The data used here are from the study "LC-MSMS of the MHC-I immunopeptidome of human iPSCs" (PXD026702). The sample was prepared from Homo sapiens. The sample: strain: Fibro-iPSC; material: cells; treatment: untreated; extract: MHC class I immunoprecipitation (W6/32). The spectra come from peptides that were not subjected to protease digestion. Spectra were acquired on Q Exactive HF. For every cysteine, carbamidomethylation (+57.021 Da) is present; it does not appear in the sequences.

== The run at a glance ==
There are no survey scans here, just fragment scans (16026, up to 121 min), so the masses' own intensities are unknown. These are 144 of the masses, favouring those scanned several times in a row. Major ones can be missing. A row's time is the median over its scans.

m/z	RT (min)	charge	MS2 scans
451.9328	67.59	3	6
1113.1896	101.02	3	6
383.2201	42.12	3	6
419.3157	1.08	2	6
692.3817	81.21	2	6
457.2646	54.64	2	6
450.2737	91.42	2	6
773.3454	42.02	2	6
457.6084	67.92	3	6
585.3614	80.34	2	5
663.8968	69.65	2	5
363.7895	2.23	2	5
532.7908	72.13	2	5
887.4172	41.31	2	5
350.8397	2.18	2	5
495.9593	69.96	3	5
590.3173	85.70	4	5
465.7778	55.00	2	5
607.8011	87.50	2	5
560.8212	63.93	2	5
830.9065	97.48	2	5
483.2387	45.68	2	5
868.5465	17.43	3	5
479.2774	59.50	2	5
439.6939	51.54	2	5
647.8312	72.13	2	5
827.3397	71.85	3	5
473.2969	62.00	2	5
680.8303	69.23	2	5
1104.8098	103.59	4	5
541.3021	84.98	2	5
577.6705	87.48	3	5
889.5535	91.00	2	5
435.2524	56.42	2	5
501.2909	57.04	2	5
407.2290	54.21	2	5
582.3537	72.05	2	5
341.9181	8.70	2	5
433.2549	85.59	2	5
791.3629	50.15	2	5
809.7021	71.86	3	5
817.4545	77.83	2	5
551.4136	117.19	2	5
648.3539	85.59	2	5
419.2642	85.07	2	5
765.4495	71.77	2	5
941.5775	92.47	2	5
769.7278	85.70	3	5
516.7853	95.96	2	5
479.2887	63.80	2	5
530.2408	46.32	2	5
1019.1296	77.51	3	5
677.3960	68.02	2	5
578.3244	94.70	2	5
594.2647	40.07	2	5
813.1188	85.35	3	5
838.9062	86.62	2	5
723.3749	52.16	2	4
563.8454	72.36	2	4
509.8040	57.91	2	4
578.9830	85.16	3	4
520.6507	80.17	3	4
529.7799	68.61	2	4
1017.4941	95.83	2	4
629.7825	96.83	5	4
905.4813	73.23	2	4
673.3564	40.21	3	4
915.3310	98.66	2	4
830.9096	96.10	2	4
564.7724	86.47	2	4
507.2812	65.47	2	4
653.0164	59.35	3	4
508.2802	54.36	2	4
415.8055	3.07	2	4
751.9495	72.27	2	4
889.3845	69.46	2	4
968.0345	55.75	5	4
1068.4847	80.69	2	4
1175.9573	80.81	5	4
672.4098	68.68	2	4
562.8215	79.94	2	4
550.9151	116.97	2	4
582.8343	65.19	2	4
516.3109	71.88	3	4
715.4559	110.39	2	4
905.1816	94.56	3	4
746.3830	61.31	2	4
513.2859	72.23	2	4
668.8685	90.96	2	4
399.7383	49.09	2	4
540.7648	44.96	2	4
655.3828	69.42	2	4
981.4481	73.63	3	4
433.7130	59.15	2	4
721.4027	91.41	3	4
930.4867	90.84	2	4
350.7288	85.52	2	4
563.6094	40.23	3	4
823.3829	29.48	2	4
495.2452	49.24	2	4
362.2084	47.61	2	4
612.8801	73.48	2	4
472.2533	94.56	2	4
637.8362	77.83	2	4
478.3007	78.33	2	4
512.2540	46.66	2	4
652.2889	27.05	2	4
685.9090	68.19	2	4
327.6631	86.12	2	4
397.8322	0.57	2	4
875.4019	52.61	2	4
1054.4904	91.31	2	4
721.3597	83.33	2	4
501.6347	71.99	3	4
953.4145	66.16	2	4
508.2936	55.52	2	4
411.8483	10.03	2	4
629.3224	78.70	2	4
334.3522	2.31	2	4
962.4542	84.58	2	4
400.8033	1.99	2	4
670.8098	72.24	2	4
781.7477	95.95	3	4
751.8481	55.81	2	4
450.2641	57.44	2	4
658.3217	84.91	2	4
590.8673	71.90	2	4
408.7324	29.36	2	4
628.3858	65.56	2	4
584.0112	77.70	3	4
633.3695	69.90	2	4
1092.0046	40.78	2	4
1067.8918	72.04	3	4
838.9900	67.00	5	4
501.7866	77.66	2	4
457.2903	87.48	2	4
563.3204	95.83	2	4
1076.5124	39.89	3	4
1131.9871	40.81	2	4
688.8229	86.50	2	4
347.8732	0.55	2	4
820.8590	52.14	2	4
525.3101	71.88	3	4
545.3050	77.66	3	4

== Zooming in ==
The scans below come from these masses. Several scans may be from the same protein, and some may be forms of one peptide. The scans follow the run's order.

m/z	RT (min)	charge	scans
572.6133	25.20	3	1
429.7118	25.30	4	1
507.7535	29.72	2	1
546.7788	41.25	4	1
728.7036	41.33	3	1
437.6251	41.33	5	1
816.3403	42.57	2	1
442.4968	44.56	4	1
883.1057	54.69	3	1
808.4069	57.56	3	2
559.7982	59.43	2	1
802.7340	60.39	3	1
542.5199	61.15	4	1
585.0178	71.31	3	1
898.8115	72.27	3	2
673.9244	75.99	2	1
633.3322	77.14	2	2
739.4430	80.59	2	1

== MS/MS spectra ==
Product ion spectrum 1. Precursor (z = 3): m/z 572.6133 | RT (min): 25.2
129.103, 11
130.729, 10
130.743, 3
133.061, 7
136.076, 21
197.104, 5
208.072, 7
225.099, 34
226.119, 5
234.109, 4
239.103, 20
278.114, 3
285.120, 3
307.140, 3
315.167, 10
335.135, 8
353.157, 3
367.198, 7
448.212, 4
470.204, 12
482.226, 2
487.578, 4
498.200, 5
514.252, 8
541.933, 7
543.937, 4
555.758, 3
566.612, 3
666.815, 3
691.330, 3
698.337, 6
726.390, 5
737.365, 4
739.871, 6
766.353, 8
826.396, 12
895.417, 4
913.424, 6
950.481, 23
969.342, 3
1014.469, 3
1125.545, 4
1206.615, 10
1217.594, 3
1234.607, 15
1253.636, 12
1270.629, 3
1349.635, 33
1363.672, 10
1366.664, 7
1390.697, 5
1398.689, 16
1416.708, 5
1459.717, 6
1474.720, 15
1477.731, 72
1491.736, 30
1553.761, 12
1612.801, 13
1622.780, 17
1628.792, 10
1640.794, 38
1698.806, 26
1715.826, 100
What each peak is:
mz,ion
239.10,y_2+ +YG
367.20,y_3+ +K
482.23,y_4+ +D
766.35,y_6+ +FH
1363.67,y_11+
1491.74,y_12+ +Q
1628.79,y_13+ +H
225.10,b_2+ +SH
353.16,b_3+ +Q
950.48,b_8+
1234.61,b_10+ +FH
1349.64,b_11+ +D
1477.73,b_12+ +K
1640.79,b_13+ +Y
1474.72,y_12-NH3+
737.37,y_12-H2O++
666.82,b_11-NH3++
1459.72,b_12-H2O+
1622.78,b_13-H2O+
197.10,a_2+
1206.62,a_10+
1612.80,a_13+
566.61,parent-H2O+++
1715.83,parent+
136.08,Y immonium
Top hit: SHQKRTPDFHDKYG
Reliability: very high
From: Cytochrome c oxidase subunit 7B, mitochondrial (COX7B, P24311)

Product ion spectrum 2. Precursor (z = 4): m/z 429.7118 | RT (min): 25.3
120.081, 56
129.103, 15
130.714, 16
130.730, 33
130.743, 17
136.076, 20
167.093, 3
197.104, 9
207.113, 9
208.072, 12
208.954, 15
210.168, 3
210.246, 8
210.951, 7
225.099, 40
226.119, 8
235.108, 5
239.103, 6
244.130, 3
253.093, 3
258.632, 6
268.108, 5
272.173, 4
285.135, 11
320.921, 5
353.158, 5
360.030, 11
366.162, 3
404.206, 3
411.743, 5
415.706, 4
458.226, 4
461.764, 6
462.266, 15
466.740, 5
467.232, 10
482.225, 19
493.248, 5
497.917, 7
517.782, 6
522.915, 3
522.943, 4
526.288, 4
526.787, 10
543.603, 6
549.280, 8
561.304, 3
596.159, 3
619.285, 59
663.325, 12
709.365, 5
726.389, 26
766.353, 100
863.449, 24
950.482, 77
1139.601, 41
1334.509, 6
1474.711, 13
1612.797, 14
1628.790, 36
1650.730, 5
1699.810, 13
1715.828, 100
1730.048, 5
Same neutral mass as scan 1, at another charge and at about the same time. The peaks in common include scan 1's b_2+, b_3+, b_8+, y_2+, y_4+, y_6+ and y_13+.
What each peak is:
mz,ion
239.10,y_2+ +YG
482.23,y_4+ +DK
619.29,y_5+ +H
766.35,y_6+ +F
497.92,y_12+++
1628.79,y_13+ +H
543.60,y_13+++
225.10,b_2+ +SH
353.16,b_3+ +Q
950.48,b_8+
549.28,b_9++ +F
493.25,b_12+++ +HDK
1474.71,y_12-NH3+
466.74,b_8-H2O++
467.23,b_8-NH3++
197.10,a_2+
1715.83,parent+
244.13,internal-DK
253.09,internal-HD
285.14,internal-FH
120.08,F immonium
136.08,Y immonium
Top hit: SHQKRTPDFHDKYG
Reliability: very high
From: Cytochrome c oxidase subunit 7B, mitochondrial (COX7B, P24311)

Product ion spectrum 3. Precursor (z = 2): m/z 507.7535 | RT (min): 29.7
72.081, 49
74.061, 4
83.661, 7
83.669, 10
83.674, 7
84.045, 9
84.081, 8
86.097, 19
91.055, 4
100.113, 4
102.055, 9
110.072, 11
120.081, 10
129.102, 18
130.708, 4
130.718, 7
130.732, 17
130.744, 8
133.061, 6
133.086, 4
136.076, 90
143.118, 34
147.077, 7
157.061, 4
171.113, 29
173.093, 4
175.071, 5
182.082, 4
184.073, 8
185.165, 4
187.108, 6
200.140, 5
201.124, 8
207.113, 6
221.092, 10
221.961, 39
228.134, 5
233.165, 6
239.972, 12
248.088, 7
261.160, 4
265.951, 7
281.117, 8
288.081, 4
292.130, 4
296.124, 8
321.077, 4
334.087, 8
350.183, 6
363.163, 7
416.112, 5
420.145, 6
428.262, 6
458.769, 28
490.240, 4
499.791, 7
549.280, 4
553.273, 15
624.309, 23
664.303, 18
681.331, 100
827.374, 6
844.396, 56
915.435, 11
What each peak is:
mz,ion
133.06,y_1+ +N
296.12,y_2+ +Y
553.27,y_4+ +TR
624.31,y_5+ +A
681.33,y_6+ +G
844.40,y_7+ +Y
915.44,y_8+ +A
171.11,b_2+ +VA
664.30,y_6-NH3+
827.37,y_7-NH3+
143.12,a_2+
173.09,internal-AT
221.09,internal-YG
292.13,internal-AYG
72.08,V immonium
74.06,T immonium
136.08,Y immonium
Top hit: VAYGATRYN
Reliability: very high
From: ATP synthase F(0) complex subunit e, mitochondrial (ATP5ME, P56385)

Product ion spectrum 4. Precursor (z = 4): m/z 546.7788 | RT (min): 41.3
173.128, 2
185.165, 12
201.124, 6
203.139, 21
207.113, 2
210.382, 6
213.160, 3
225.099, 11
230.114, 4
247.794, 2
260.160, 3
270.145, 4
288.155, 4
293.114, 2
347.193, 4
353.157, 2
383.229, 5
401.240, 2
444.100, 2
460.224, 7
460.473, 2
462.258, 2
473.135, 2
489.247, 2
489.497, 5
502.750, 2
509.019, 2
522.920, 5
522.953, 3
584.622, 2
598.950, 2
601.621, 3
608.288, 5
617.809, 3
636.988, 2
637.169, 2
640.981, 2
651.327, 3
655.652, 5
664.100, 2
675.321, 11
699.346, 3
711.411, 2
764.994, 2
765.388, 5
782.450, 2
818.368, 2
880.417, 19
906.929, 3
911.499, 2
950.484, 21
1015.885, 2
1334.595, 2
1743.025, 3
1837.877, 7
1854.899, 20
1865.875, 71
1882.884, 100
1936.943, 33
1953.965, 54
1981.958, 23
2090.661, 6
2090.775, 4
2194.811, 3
Relative to scan 2, this peptide measures about 468.27 Da heavier. The peaks in common include scan 2's b_2+, b_3+ and b_8+.
What each peak is:
mz,ion
203.14,y_2+ +LA
225.10,b_2+ +SH
353.16,b_3+ +Q
950.48,b_8+
617.81,b_10++ +FH
675.32,b_11++ +D
1882.88,b_16+
1981.96,b_17+ +V
1865.88,b_16-NH3+
1854.90,a_16+
1953.97,a_17+
185.17,internal-VL-CO
213.16,internal-VL
Top hit: SHQKRTPDFHDKYGNAVLA
Reliability: high
From: Cytochrome c oxidase subunit 7B, mitochondrial (COX7B, P24311)

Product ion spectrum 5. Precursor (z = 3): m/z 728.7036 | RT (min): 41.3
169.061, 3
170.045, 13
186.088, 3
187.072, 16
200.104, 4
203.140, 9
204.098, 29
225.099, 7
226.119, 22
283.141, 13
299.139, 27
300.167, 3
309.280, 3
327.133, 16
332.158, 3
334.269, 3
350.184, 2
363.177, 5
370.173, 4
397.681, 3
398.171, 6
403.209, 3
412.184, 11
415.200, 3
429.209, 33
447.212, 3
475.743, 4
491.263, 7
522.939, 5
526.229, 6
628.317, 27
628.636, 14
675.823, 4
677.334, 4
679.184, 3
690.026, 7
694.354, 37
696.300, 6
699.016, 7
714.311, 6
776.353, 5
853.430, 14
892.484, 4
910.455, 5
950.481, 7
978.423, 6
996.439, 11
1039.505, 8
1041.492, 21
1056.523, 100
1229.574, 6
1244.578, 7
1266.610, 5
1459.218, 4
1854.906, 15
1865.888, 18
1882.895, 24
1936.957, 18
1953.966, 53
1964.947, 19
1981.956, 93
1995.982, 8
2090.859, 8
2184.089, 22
The same neutral mass as scan 4, at another charge and at about the same time. The peaks in common include that scan's b_2+, b_8+, b_16+, b_17+ and y_2+.
What each peak is:
mz,ion
203.14,y_2+ +LA
225.10,b_2+ +SH
950.48,b_8+
475.74,b_8++
1882.90,b_16+
1981.96,b_17+ +V
1865.89,b_16-NH3+
1964.95,b_17-NH3+
1039.51,b_18-NH3++
1854.91,a_16+
1953.97,a_17+
2184.09,parent+
Top hit: SHQKRTPDFHDKYGNAVLA
Reliability: low
From: Cytochrome c oxidase subunit 7B, mitochondrial (COX7B, P24311), if the peptide is right
Another precursor seems to contribute: YYAQTSPQGMPQHPPAPQGQ, charge 3, m/z 728.34; its peaks: y_2+ 204.10, b_2+ 327.13, y_3+ 332.16, b_3+ 398.17, y_4+ 429.21, b_4+ 526.23, y_7+ 694.35, b_6+ 714.31, b_9+ 996.44, y_10+ 1056.52, y_12+ 1244.58

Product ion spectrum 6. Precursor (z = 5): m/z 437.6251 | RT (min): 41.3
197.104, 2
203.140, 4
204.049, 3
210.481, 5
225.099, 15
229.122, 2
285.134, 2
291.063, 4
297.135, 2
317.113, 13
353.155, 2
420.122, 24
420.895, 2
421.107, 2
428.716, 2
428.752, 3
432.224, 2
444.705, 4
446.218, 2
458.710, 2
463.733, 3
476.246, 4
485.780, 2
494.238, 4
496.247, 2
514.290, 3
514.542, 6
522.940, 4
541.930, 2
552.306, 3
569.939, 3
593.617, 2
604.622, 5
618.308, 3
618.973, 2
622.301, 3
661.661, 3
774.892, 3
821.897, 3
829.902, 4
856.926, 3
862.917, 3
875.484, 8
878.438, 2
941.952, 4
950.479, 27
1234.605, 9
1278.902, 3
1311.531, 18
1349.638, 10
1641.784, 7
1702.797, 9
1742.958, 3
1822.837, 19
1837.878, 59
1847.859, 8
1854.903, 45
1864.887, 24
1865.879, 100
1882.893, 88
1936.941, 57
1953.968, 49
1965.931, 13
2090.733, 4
Same neutral mass as scan 4, in a different charge state and at about the same time. The peaks in common include scan 4's b_2+, b_3+, b_8+, b_16+ and y_2+.
What each peak is:
mz,ion
203.14,y_2+ +LA
225.10,b_2+ +SH
353.16,b_3+ +Q
950.48,b_8+
1234.61,b_10+ +FH
1349.64,b_11+ +D
604.62,b_15+++
1882.89,b_16+ +A
941.95,b_16++
1864.89,b_16-H2O+
1865.88,b_16-NH3+
197.10,a_2+
1854.90,a_16+
Top hit: SHQKRTPDFHDKYGNAVLA
Reliability: high
From: Cytochrome c oxidase subunit 7B, mitochondrial (COX7B, P24311)

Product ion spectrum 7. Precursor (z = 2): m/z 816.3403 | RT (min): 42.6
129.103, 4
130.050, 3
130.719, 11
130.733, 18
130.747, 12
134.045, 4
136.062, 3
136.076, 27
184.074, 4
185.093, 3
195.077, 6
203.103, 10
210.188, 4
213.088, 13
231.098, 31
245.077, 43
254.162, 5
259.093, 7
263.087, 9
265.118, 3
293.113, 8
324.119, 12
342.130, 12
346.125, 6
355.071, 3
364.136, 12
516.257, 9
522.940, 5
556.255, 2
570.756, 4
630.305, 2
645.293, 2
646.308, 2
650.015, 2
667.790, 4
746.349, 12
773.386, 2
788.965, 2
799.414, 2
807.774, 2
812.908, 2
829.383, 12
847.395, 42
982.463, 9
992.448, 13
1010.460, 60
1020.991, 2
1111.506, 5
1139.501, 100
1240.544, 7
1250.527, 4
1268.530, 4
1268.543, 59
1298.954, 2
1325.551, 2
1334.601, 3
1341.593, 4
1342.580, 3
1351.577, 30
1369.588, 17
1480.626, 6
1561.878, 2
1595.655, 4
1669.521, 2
What each peak is:
mz,ion
134.05,y_1+ +D
263.09,y_2+ +E
364.14,y_3+ +T
254.16,b_2+ +RP
516.26,b_4+ +FD
746.35,b_6+ +ET
847.40,b_7+ +T
1010.46,b_8+ +Y
1139.50,b_9+ +E
1268.54,b_10+ +E
1369.59,b_11+ +T
245.08,y_2-H2O+
346.13,y_3-H2O+
829.38,b_7-H2O+
992.45,b_8-H2O+
1250.53,b_10-H2O+
1351.58,b_11-H2O+
1480.63,b_12-H2O+
982.46,a_8+
1111.51,a_9+
1240.54,a_10+
1341.59,a_11+
185.09,internal-TT-H2O
203.10,internal-TT
213.09,internal-ET-H2O
231.10,internal-ET
259.09,internal-EE
265.12,internal-TY
293.11,internal-YE
136.08,Y immonium
Top hit: RPFDETTYEETED
Reliability: very high
From: Serine palmitoyltransferase 2 (SPTLC2, O15270)

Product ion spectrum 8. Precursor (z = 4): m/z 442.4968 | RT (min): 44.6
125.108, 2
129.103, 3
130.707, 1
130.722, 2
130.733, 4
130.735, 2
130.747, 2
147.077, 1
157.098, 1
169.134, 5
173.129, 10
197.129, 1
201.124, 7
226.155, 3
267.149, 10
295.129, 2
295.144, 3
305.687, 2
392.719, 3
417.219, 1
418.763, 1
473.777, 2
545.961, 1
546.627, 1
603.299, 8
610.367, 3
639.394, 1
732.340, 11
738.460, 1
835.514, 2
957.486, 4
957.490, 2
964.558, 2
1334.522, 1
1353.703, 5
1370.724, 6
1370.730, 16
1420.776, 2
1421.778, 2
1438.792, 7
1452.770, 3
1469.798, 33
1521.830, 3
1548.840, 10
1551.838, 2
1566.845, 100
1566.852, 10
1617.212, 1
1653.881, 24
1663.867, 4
What each peak is:
mz,ion
147.08,y_1+ +Q
417.22,y_3+ +RN
603.30,y_4+ +W
732.34,y_5+ +E
957.49,y_7+ +PK
1370.73,y_11+
1469.80,y_12+ +V
1566.85,y_13+ +P
1653.88,y_14+ +S
201.12,b_2+ +LS
610.37,b_6+
305.69,b_6++
1353.70,y_11-NH3+
1452.77,y_12-NH3+
1548.84,y_13-H2O+
173.13,a_2+
129.10,internal-VG-CO
157.10,internal-VG
169.13,internal-PV-CO
197.13,internal-PV
226.16,internal-PK
Top hit: LSPVGRVTPKEWRNQ
Reliability: very high
From: Cytochrome c oxidase subunit 7B, mitochondrial (COX7B, P24311)

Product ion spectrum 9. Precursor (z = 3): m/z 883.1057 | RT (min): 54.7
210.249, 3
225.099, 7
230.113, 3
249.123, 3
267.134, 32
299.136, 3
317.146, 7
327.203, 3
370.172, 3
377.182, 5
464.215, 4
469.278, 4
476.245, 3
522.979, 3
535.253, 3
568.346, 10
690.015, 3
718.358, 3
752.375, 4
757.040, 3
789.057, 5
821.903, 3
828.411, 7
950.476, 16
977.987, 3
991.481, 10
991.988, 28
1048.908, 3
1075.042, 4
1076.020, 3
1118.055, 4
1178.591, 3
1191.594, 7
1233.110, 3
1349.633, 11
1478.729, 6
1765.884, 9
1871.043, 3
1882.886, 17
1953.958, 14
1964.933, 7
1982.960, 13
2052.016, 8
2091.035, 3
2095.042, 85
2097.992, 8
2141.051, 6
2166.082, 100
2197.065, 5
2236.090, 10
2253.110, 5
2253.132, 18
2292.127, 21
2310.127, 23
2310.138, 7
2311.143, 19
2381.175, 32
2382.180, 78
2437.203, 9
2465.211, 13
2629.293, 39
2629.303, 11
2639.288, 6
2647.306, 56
Against scan 6, the neutral mass is about 463.21 Da heavier. Shared peaks include that scan's b_2+, b_8+, b_11+ and b_16+.
What each peak is:
mz,ion
267.13,y_2+ +TF
225.10,b_2+ +SH
950.48,b_8+
1349.63,b_11+ +FHD
1882.89,b_16+
991.48,b_17++ +V
2095.04,b_18+ +L
2166.08,b_19+ +A
2253.11,b_20+ +S
2310.14,b_21+ +G
2381.18,b_22+ +A
249.12,y_2-H2O+
377.18,y_4-H2O+
464.22,y_5-H2O+
535.25,y_6-H2O+
1964.93,b_17-NH3+
1075.04,b_19-NH3++
2236.09,b_20-NH3+
1118.06,b_20-H2O++
2292.13,b_21-H2O+
2465.21,b_23-NH3+
1233.11,b_23-NH3++
2647.31,parent+
230.11,internal-GAT
317.15,internal-SGAT
2382.18,b_22+ M+1
Top hit: SHQKRTPDFHDKYGNAVLASGATF
Reliability: high
From: Cytochrome c oxidase subunit 7B, mitochondrial (COX7B, P24311)

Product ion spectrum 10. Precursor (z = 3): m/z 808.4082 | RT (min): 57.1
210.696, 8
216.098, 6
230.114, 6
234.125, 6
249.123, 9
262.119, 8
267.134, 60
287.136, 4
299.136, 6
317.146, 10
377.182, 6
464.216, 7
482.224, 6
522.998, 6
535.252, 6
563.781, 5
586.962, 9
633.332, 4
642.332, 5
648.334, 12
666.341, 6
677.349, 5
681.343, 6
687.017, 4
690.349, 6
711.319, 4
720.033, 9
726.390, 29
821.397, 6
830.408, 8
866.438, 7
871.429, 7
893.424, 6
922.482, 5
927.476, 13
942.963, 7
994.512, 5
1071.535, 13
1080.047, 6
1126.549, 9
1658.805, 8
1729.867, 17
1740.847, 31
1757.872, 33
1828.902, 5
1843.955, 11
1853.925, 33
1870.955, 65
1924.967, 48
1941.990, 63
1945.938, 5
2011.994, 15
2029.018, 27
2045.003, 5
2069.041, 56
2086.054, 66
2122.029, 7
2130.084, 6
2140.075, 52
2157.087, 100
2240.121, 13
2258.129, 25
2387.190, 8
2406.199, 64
Compared with scan 9, this peptide measures about 224.09 Da lighter. Recurring here: that scan's y_2+. Shifted by that mass: that scan's b_8+ to 726.39 (b_6+ here), b_16+ to 1658.81 (b_14+ here), b_18+ to 1870.96 (b_16+ here), b_19+ to 1941.99 (b_17+ here), b_20+ to 2029.02 (b_18+ here).
What each peak is:
mz,ion
267.13,y_2+ +TF
482.22,y_5+ +SGA
666.34,y_7+ +LA
726.39,b_6+
1658.81,b_14+
1757.87,b_15+ +V
1870.96,b_16+ +L
1941.99,b_17+ +A
2029.02,b_18+ +S
2086.05,b_19+ +G
2157.09,b_20+ +A
2258.13,b_21+ +T
249.12,y_2-H2O+
377.18,y_4-H2O+
464.22,y_5-H2O+
535.25,y_6-H2O+
648.33,y_7-H2O+
821.40,b_14-NH3++
1740.85,b_15-NH3+
1853.93,b_16-NH3+
927.48,b_16-NH3++
1924.97,b_17-NH3+
2011.99,b_18-NH3+
2240.12,b_21-H2O+
1729.87,a_15+
216.10,internal-ASG
230.11,internal-GAT
287.14,internal-ASGA
317.15,internal-SGAT
Top hit: QKRTPDFHDKYGNAVLASGATF
Reliability: high
From: Cytochrome c oxidase subunit 7B, mitochondrial (COX7B, P24311)

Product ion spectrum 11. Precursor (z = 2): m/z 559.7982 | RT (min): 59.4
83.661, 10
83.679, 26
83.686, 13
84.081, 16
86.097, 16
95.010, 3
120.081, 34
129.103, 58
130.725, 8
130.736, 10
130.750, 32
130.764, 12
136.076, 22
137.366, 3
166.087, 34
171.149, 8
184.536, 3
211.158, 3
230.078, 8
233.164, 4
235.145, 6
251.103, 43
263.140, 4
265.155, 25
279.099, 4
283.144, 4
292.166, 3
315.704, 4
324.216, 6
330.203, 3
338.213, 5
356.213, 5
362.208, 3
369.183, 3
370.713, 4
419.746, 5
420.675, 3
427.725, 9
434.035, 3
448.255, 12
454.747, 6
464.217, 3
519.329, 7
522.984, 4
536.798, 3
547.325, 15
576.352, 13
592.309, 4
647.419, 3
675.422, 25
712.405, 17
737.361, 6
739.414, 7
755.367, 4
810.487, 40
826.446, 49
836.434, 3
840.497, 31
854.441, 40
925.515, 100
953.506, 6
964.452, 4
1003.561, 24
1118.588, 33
What each peak is:
mz,ion
166.09,y_1+ +F
265.16,y_2+ +V
712.41,y_6+
840.50,y_7+ +K
1003.56,y_8+ +Y
279.10,b_2+ +DY
464.22,b_4+ +KG
592.31,b_5+ +K
755.37,b_6+ +Y
854.44,b_7+ +V
427.73,b_7++
953.51,b_8+ +V
737.36,b_6-H2O+
369.18,b_6-H2O++
836.43,b_7-H2O+
251.10,a_2+
826.45,a_7+
925.52,a_8+
1118.59,parent+
362.21,internal-YVV
448.26,internal-GKYV
84.08,K-NH3 immonium
120.08,F immonium
136.08,Y immonium
Top hit: DYKGKYVVF
Reliability: very high
From: Peroxiredoxin-1 (PRDX1, Q06830)

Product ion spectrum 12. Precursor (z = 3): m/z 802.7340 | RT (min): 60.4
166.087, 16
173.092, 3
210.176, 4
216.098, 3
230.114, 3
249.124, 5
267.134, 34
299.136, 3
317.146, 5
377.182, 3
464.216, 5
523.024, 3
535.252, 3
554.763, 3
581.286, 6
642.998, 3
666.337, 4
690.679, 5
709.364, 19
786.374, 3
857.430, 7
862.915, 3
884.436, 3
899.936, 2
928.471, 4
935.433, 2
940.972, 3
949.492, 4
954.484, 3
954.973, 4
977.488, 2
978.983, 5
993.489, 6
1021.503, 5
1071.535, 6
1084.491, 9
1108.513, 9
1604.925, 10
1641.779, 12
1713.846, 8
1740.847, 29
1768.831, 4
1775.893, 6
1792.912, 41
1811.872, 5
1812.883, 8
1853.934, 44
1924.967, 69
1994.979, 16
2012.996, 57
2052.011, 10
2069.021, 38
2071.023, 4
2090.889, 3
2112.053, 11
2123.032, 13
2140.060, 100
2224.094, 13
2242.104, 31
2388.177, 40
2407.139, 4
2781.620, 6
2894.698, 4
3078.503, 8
Against scan 10, this peptide measures about 17.02 Da lighter. Shared peaks include that scan's y_2+. Moved by the same mass: scan 10's b_6+ to 709.36, b_14+ to 1641.78, b_15+ to 1740.85, b_16+ to 1853.93, b_17+ to 1924.97.
What each peak is:
mz,ion
166.09,y_1+ +F
267.13,y_2+ +T
709.36,b_6+
993.49,b_8+ +FH
1108.51,b_9+ +D
554.76,b_9++
1641.78,b_14+
1740.85,b_15+ +V
1853.93,b_16+ +L
1924.97,b_17+ +A
2069.02,b_19+ +SG
2140.06,b_20+ +A
249.12,y_2-H2O+
377.18,y_4-H2O+
464.22,y_5-H2O+
535.25,y_6-H2O+
1994.98,b_18-NH3+
2052.01,b_19-NH3+
2123.03,b_20-NH3+
2224.09,b_21-NH3+
2112.05,a_20+
173.09,internal-AT
216.10,internal-ASG
230.11,internal-GAT
317.15,internal-SGAT
Top hit: [-17.0265]-QKRTPDFHDKYGNAVLASGATF
Reliability: very high
From: Cytochrome c oxidase subunit 7B, mitochondrial (COX7B, P24311)

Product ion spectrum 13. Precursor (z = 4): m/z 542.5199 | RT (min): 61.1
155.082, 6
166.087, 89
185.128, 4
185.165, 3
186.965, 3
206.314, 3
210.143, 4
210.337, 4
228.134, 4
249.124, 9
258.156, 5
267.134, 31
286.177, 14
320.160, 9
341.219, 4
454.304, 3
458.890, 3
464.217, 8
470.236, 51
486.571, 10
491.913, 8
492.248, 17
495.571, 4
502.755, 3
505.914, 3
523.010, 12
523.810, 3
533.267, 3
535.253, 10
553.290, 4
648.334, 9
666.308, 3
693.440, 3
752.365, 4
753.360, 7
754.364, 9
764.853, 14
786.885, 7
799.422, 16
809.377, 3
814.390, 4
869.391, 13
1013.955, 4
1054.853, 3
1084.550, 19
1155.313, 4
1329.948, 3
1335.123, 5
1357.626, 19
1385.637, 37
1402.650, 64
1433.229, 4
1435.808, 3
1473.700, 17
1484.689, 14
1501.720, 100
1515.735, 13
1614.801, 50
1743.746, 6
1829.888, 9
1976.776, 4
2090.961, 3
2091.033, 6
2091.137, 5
Relative to scan 10, this peptide measures about 256.15 Da lighter. The peaks in common include scan 10's y_2+. Moved by the same mass: scan 10's b_6+ to 470.24 (b_4+ here), b_14+ to 1402.65 (b_12+ here), b_15+ to 1501.72 (b_13+ here), b_16+ to 1614.80 (b_14+ here), b_19+ to 1829.89 (b_17+ here).
What each peak is:
mz,ion
166.09,y_1+ +F
267.13,y_2+ +T
258.16,b_2+ +RT
470.24,b_4+ +PD
754.36,b_6+ +FH
869.39,b_7+ +D
666.31,b_11++
1402.65,b_12+ +A
1501.72,b_13+ +V
1614.80,b_14+ +L
1829.89,b_17+ +ASG
249.12,y_2-H2O+
320.16,y_3-H2O+
464.22,y_5-H2O+
535.25,y_6-H2O+
648.33,y_7-H2O+
1484.69,b_13-NH3+
185.13,internal-LA
Top hit: RTPDFHDKYGNAVLASGATF
Reliability: very high
From: Cytochrome c oxidase subunit 7B, mitochondrial (COX7B, P24311)

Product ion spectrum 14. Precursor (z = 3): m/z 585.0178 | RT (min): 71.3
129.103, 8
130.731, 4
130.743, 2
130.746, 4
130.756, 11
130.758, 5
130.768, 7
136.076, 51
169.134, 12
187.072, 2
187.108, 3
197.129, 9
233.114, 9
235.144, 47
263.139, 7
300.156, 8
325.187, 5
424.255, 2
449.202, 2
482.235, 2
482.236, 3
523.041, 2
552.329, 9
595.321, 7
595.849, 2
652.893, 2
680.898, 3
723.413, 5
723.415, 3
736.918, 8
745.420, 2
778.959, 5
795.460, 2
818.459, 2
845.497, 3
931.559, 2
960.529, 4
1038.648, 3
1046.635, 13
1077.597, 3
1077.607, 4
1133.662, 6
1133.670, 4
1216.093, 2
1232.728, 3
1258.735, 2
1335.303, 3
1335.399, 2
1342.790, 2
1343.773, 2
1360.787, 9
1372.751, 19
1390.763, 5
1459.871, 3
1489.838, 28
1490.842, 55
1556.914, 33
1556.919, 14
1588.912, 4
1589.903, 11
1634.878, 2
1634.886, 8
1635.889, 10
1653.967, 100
What each peak is:
mz,ion
482.24,y_4+
595.32,y_5+ +L
723.42,y_6+ +K
1046.64,y_9+ +PLI
1133.67,y_10+ +S
1232.73,y_11+ +V
1360.79,y_12+ +Q
680.90,y_12++
1459.87,y_13+ +V
1556.91,y_14+ +P
778.96,y_14++
1653.97,y_15+ +P
197.13,b_2+ +VP
931.56,y_8-H2O+
1342.79,y_12-H2O+
1343.77,y_12-NH3+
169.13,a_2+
187.11,internal-VS
325.19,internal-PVQ
424.26,internal-PVQV
136.08,Y immonium
Top hit: VPPVQVSPLIKLGRYS
Reliability: very high
From: ATP synthase F(0) complex subunit e, mitochondrial (ATP5ME, P56385)

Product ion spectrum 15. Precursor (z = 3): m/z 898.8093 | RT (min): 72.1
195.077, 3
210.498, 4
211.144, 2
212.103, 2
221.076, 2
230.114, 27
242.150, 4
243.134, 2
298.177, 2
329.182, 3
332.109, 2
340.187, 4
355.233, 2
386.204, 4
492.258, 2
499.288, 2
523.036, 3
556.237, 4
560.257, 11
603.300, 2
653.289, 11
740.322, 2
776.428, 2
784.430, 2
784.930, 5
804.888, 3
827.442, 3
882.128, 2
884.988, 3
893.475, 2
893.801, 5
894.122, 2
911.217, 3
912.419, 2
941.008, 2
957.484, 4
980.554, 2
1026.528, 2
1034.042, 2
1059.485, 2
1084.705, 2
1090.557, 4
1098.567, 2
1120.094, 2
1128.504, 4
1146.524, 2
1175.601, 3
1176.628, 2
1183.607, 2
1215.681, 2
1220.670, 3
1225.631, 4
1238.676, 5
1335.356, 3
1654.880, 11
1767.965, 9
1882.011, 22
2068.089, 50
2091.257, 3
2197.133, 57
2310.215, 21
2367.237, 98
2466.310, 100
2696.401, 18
What each peak is:
mz,ion
603.30,y_4+
957.48,y_7+ +PKE
827.44,y_14++
941.01,y_16++ +NL
1034.04,y_17++ +W
1098.57,y_18++ +E
230.11,b_2+ +TQ
329.18,b_3+ +V
386.20,b_4+ +G
499.29,b_5+ +I
1225.63,b_11+
212.10,b_2-H2O+
Top hit: TQVGIEWNLSPVGRVTPKEWRNQ
Reliability: high
From: Cytochrome c oxidase subunit 7B, mitochondrial (COX7B, P24311)

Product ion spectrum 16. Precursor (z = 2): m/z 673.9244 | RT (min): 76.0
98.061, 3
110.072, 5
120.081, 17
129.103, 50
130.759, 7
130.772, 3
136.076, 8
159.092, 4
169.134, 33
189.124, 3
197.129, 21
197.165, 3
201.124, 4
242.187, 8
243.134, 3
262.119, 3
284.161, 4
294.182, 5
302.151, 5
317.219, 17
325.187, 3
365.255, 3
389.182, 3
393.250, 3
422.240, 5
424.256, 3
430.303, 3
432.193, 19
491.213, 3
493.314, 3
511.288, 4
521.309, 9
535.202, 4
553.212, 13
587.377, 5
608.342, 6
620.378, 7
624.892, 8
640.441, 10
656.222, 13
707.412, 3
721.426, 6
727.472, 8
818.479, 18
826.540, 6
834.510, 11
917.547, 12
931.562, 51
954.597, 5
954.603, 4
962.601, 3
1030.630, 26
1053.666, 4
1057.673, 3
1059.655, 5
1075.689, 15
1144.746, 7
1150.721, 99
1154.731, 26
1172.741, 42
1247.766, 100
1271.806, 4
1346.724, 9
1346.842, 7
Against scan 14, the neutral mass is about 406.20 Da lighter. Shared peaks include scan 14's b_2+. Shifted by that mass: that scan's y_5+ to 189.12 (y_2+ here), y_6+ to 317.22 (y_3+ here), y_9+ to 640.44 (y_6+ here), y_10+ to 727.47 (y_7+ here), y_11+ to 826.54 (y_8+ here).
What each peak is:
mz,ion
189.12,y_2+ +LG
317.22,y_3+ +K
430.30,y_4+ +I
640.44,y_6+ +PL
727.47,y_7+ +S
826.54,y_8+ +V
954.60,y_9+ +Q
1053.67,y_10+ +V
1150.72,y_11+ +P
1247.77,y_12+ +P
197.13,b_2+ +VP
294.18,b_3+ +P
393.25,b_4+ +V
521.31,b_5+ +Q
620.38,b_6+ +V
707.41,b_7+ +S
917.55,b_9+ +PL
1030.63,b_10+ +I
1271.81,b_12+ +KL
169.13,a_2+
365.26,a_4+
493.31,a_5+
1346.84,parent+
242.19,internal-IK
284.16,internal-VSP
325.19,internal-PVQ
422.24,internal-PPVQ
424.26,internal-PVQV
511.29,internal-PVQVS
608.34,internal-PPVQVS
Top hit: VPPVQVSPLIKLG
Reliability: very high
From: ATP synthase F(0) complex subunit e, mitochondrial (ATP5ME, P56385)

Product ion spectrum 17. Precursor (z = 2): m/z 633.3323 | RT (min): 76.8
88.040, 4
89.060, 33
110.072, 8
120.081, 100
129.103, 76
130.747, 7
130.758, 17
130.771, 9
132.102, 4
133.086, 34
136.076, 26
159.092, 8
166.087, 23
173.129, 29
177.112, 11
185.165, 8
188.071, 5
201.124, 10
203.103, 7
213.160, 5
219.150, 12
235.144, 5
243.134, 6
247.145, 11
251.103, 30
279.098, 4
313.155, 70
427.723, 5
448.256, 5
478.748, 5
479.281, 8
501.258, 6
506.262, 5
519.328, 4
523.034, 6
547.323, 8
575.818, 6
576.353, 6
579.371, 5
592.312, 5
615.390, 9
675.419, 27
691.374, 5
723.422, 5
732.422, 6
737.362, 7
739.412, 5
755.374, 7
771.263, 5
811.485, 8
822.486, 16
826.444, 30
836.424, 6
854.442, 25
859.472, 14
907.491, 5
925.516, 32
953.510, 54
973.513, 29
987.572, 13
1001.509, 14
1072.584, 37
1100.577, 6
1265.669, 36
Against scan 11, the neutral mass is about 147.07 Da heavier. Shared peaks include that scan's b_2+, b_5+, b_6+, b_7+, b_7++, b_8+ and y_1+. Shifted by that mass: that scan's y_6+ to 859.47 (y_7+ here), y_7+ to 987.57 (y_8+ here).
What each peak is:
mz,ion
166.09,y_1+ +F
313.16,y_2+ +F
859.47,y_7+
987.57,y_8+ +K
575.82,y_9++ +Y
279.10,b_2+ +DY
592.31,b_5+ +KGK
755.37,b_6+ +Y
854.44,b_7+ +V
427.72,b_7++
953.51,b_8+ +V
1100.58,b_9+ +F
737.36,b_6-H2O+
836.42,b_7-H2O+
88.04,a_1+
251.10,a_2+
826.44,a_7+
925.52,a_8+
1072.58,a_9+
448.26,internal-GKYV
120.08,F immonium
136.08,Y immonium
Top hit: DYKGKYVVFF
Reliability: very high
From: Peroxiredoxin-1 (PRDX1, Q06830)

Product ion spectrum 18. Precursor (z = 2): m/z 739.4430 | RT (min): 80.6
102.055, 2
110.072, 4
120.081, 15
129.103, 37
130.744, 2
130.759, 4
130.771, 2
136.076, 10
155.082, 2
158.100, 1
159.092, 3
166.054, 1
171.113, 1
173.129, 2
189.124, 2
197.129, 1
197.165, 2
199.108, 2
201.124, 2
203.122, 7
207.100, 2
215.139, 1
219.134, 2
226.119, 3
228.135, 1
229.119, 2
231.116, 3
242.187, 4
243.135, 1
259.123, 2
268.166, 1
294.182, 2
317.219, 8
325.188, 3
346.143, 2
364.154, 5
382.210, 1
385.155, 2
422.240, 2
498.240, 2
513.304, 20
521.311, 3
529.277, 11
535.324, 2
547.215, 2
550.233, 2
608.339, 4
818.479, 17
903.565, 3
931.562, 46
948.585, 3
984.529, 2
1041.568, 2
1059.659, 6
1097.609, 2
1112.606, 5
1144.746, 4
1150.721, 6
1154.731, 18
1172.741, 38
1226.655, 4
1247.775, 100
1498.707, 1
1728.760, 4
Compared with scan 16, the neutral mass is about 131.04 Da heavier. Recurring here: that scan's y_2+, y_3+, y_11+ and y_12+.
What each peak is:
mz,ion
189.12,y_2+ +LG
317.22,y_3+ +K
1150.72,y_11+
1247.78,y_12+ +P
231.12,b_2+ +MV
171.11,y_2-H2O+
203.12,a_2+
294.18,internal-VPP
325.19,internal-PVQ
422.24,internal-PPVQ
521.31,internal-PPVQV
608.34,internal-PPVQVS
Top hit: MVPPVQVSPLIKLG
Reliability: high
From: ATP synthase F(0) complex subunit e, mitochondrial (ATP5ME, P56385)

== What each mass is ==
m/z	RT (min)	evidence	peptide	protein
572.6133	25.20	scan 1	SHQKRTPDFHDKYG	COX7B
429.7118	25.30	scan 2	SHQKRTPDFHDKYG	COX7B
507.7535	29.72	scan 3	VAYGATRYN	ATP5ME
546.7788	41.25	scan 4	SHQKRTPDFHDKYGNAVLA	COX7B
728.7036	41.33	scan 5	SHQKRTPDFHDKYGNAVLA (uncertain)	COX7B, if the peptide is right
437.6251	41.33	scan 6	SHQKRTPDFHDKYGNAVLA	COX7B
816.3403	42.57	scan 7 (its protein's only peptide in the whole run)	RPFDETTYEETED	SPTLC2 (rests on one peptide)
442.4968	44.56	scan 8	LSPVGRVTPKEWRNQ	COX7B
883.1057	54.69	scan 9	SHQKRTPDFHDKYGNAVLASGATF	COX7B
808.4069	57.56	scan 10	QKRTPDFHDKYGNAVLASGATF	COX7B
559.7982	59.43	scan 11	DYKGKYVVF	PRDX1
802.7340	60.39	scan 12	[-17.0265]-QKRTPDFHDKYGNAVLASGATF	COX7B
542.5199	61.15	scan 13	RTPDFHDKYGNAVLASGATF	COX7B
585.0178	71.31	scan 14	VPPVQVSPLIKLGRYS	ATP5ME
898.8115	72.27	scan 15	TQVGIEWNLSPVGRVTPKEWRNQ	COX7B
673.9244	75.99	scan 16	VPPVQVSPLIKLG	ATP5ME
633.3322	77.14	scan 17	DYKGKYVVFF	PRDX1
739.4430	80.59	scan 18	MVPPVQVSPLIKLG	ATP5ME

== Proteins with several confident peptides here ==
- Scans 1, 2, 4, 6, 8, 9, 10, 12, 13 and 15: 7 peptides of Cytochrome c oxidase subunit 7B, mitochondrial (COX7B, P24311). These scans cover residues 25-48 and 58-80 of its 80 residues. Scan 5 may belong here too.
- Scans 3, 14, 16 and 18: 4 peptides of ATP synthase F(0) complex subunit e, mitochondrial (ATP5ME, P56385). These scans cover residues 1-17 and 23-31 of its 69 residues.
- Scans 11 and 17: 2 peptides of Peroxiredoxin-1 (PRDX1, Q06830). These scans cover residues 33-42 of its 199 residues.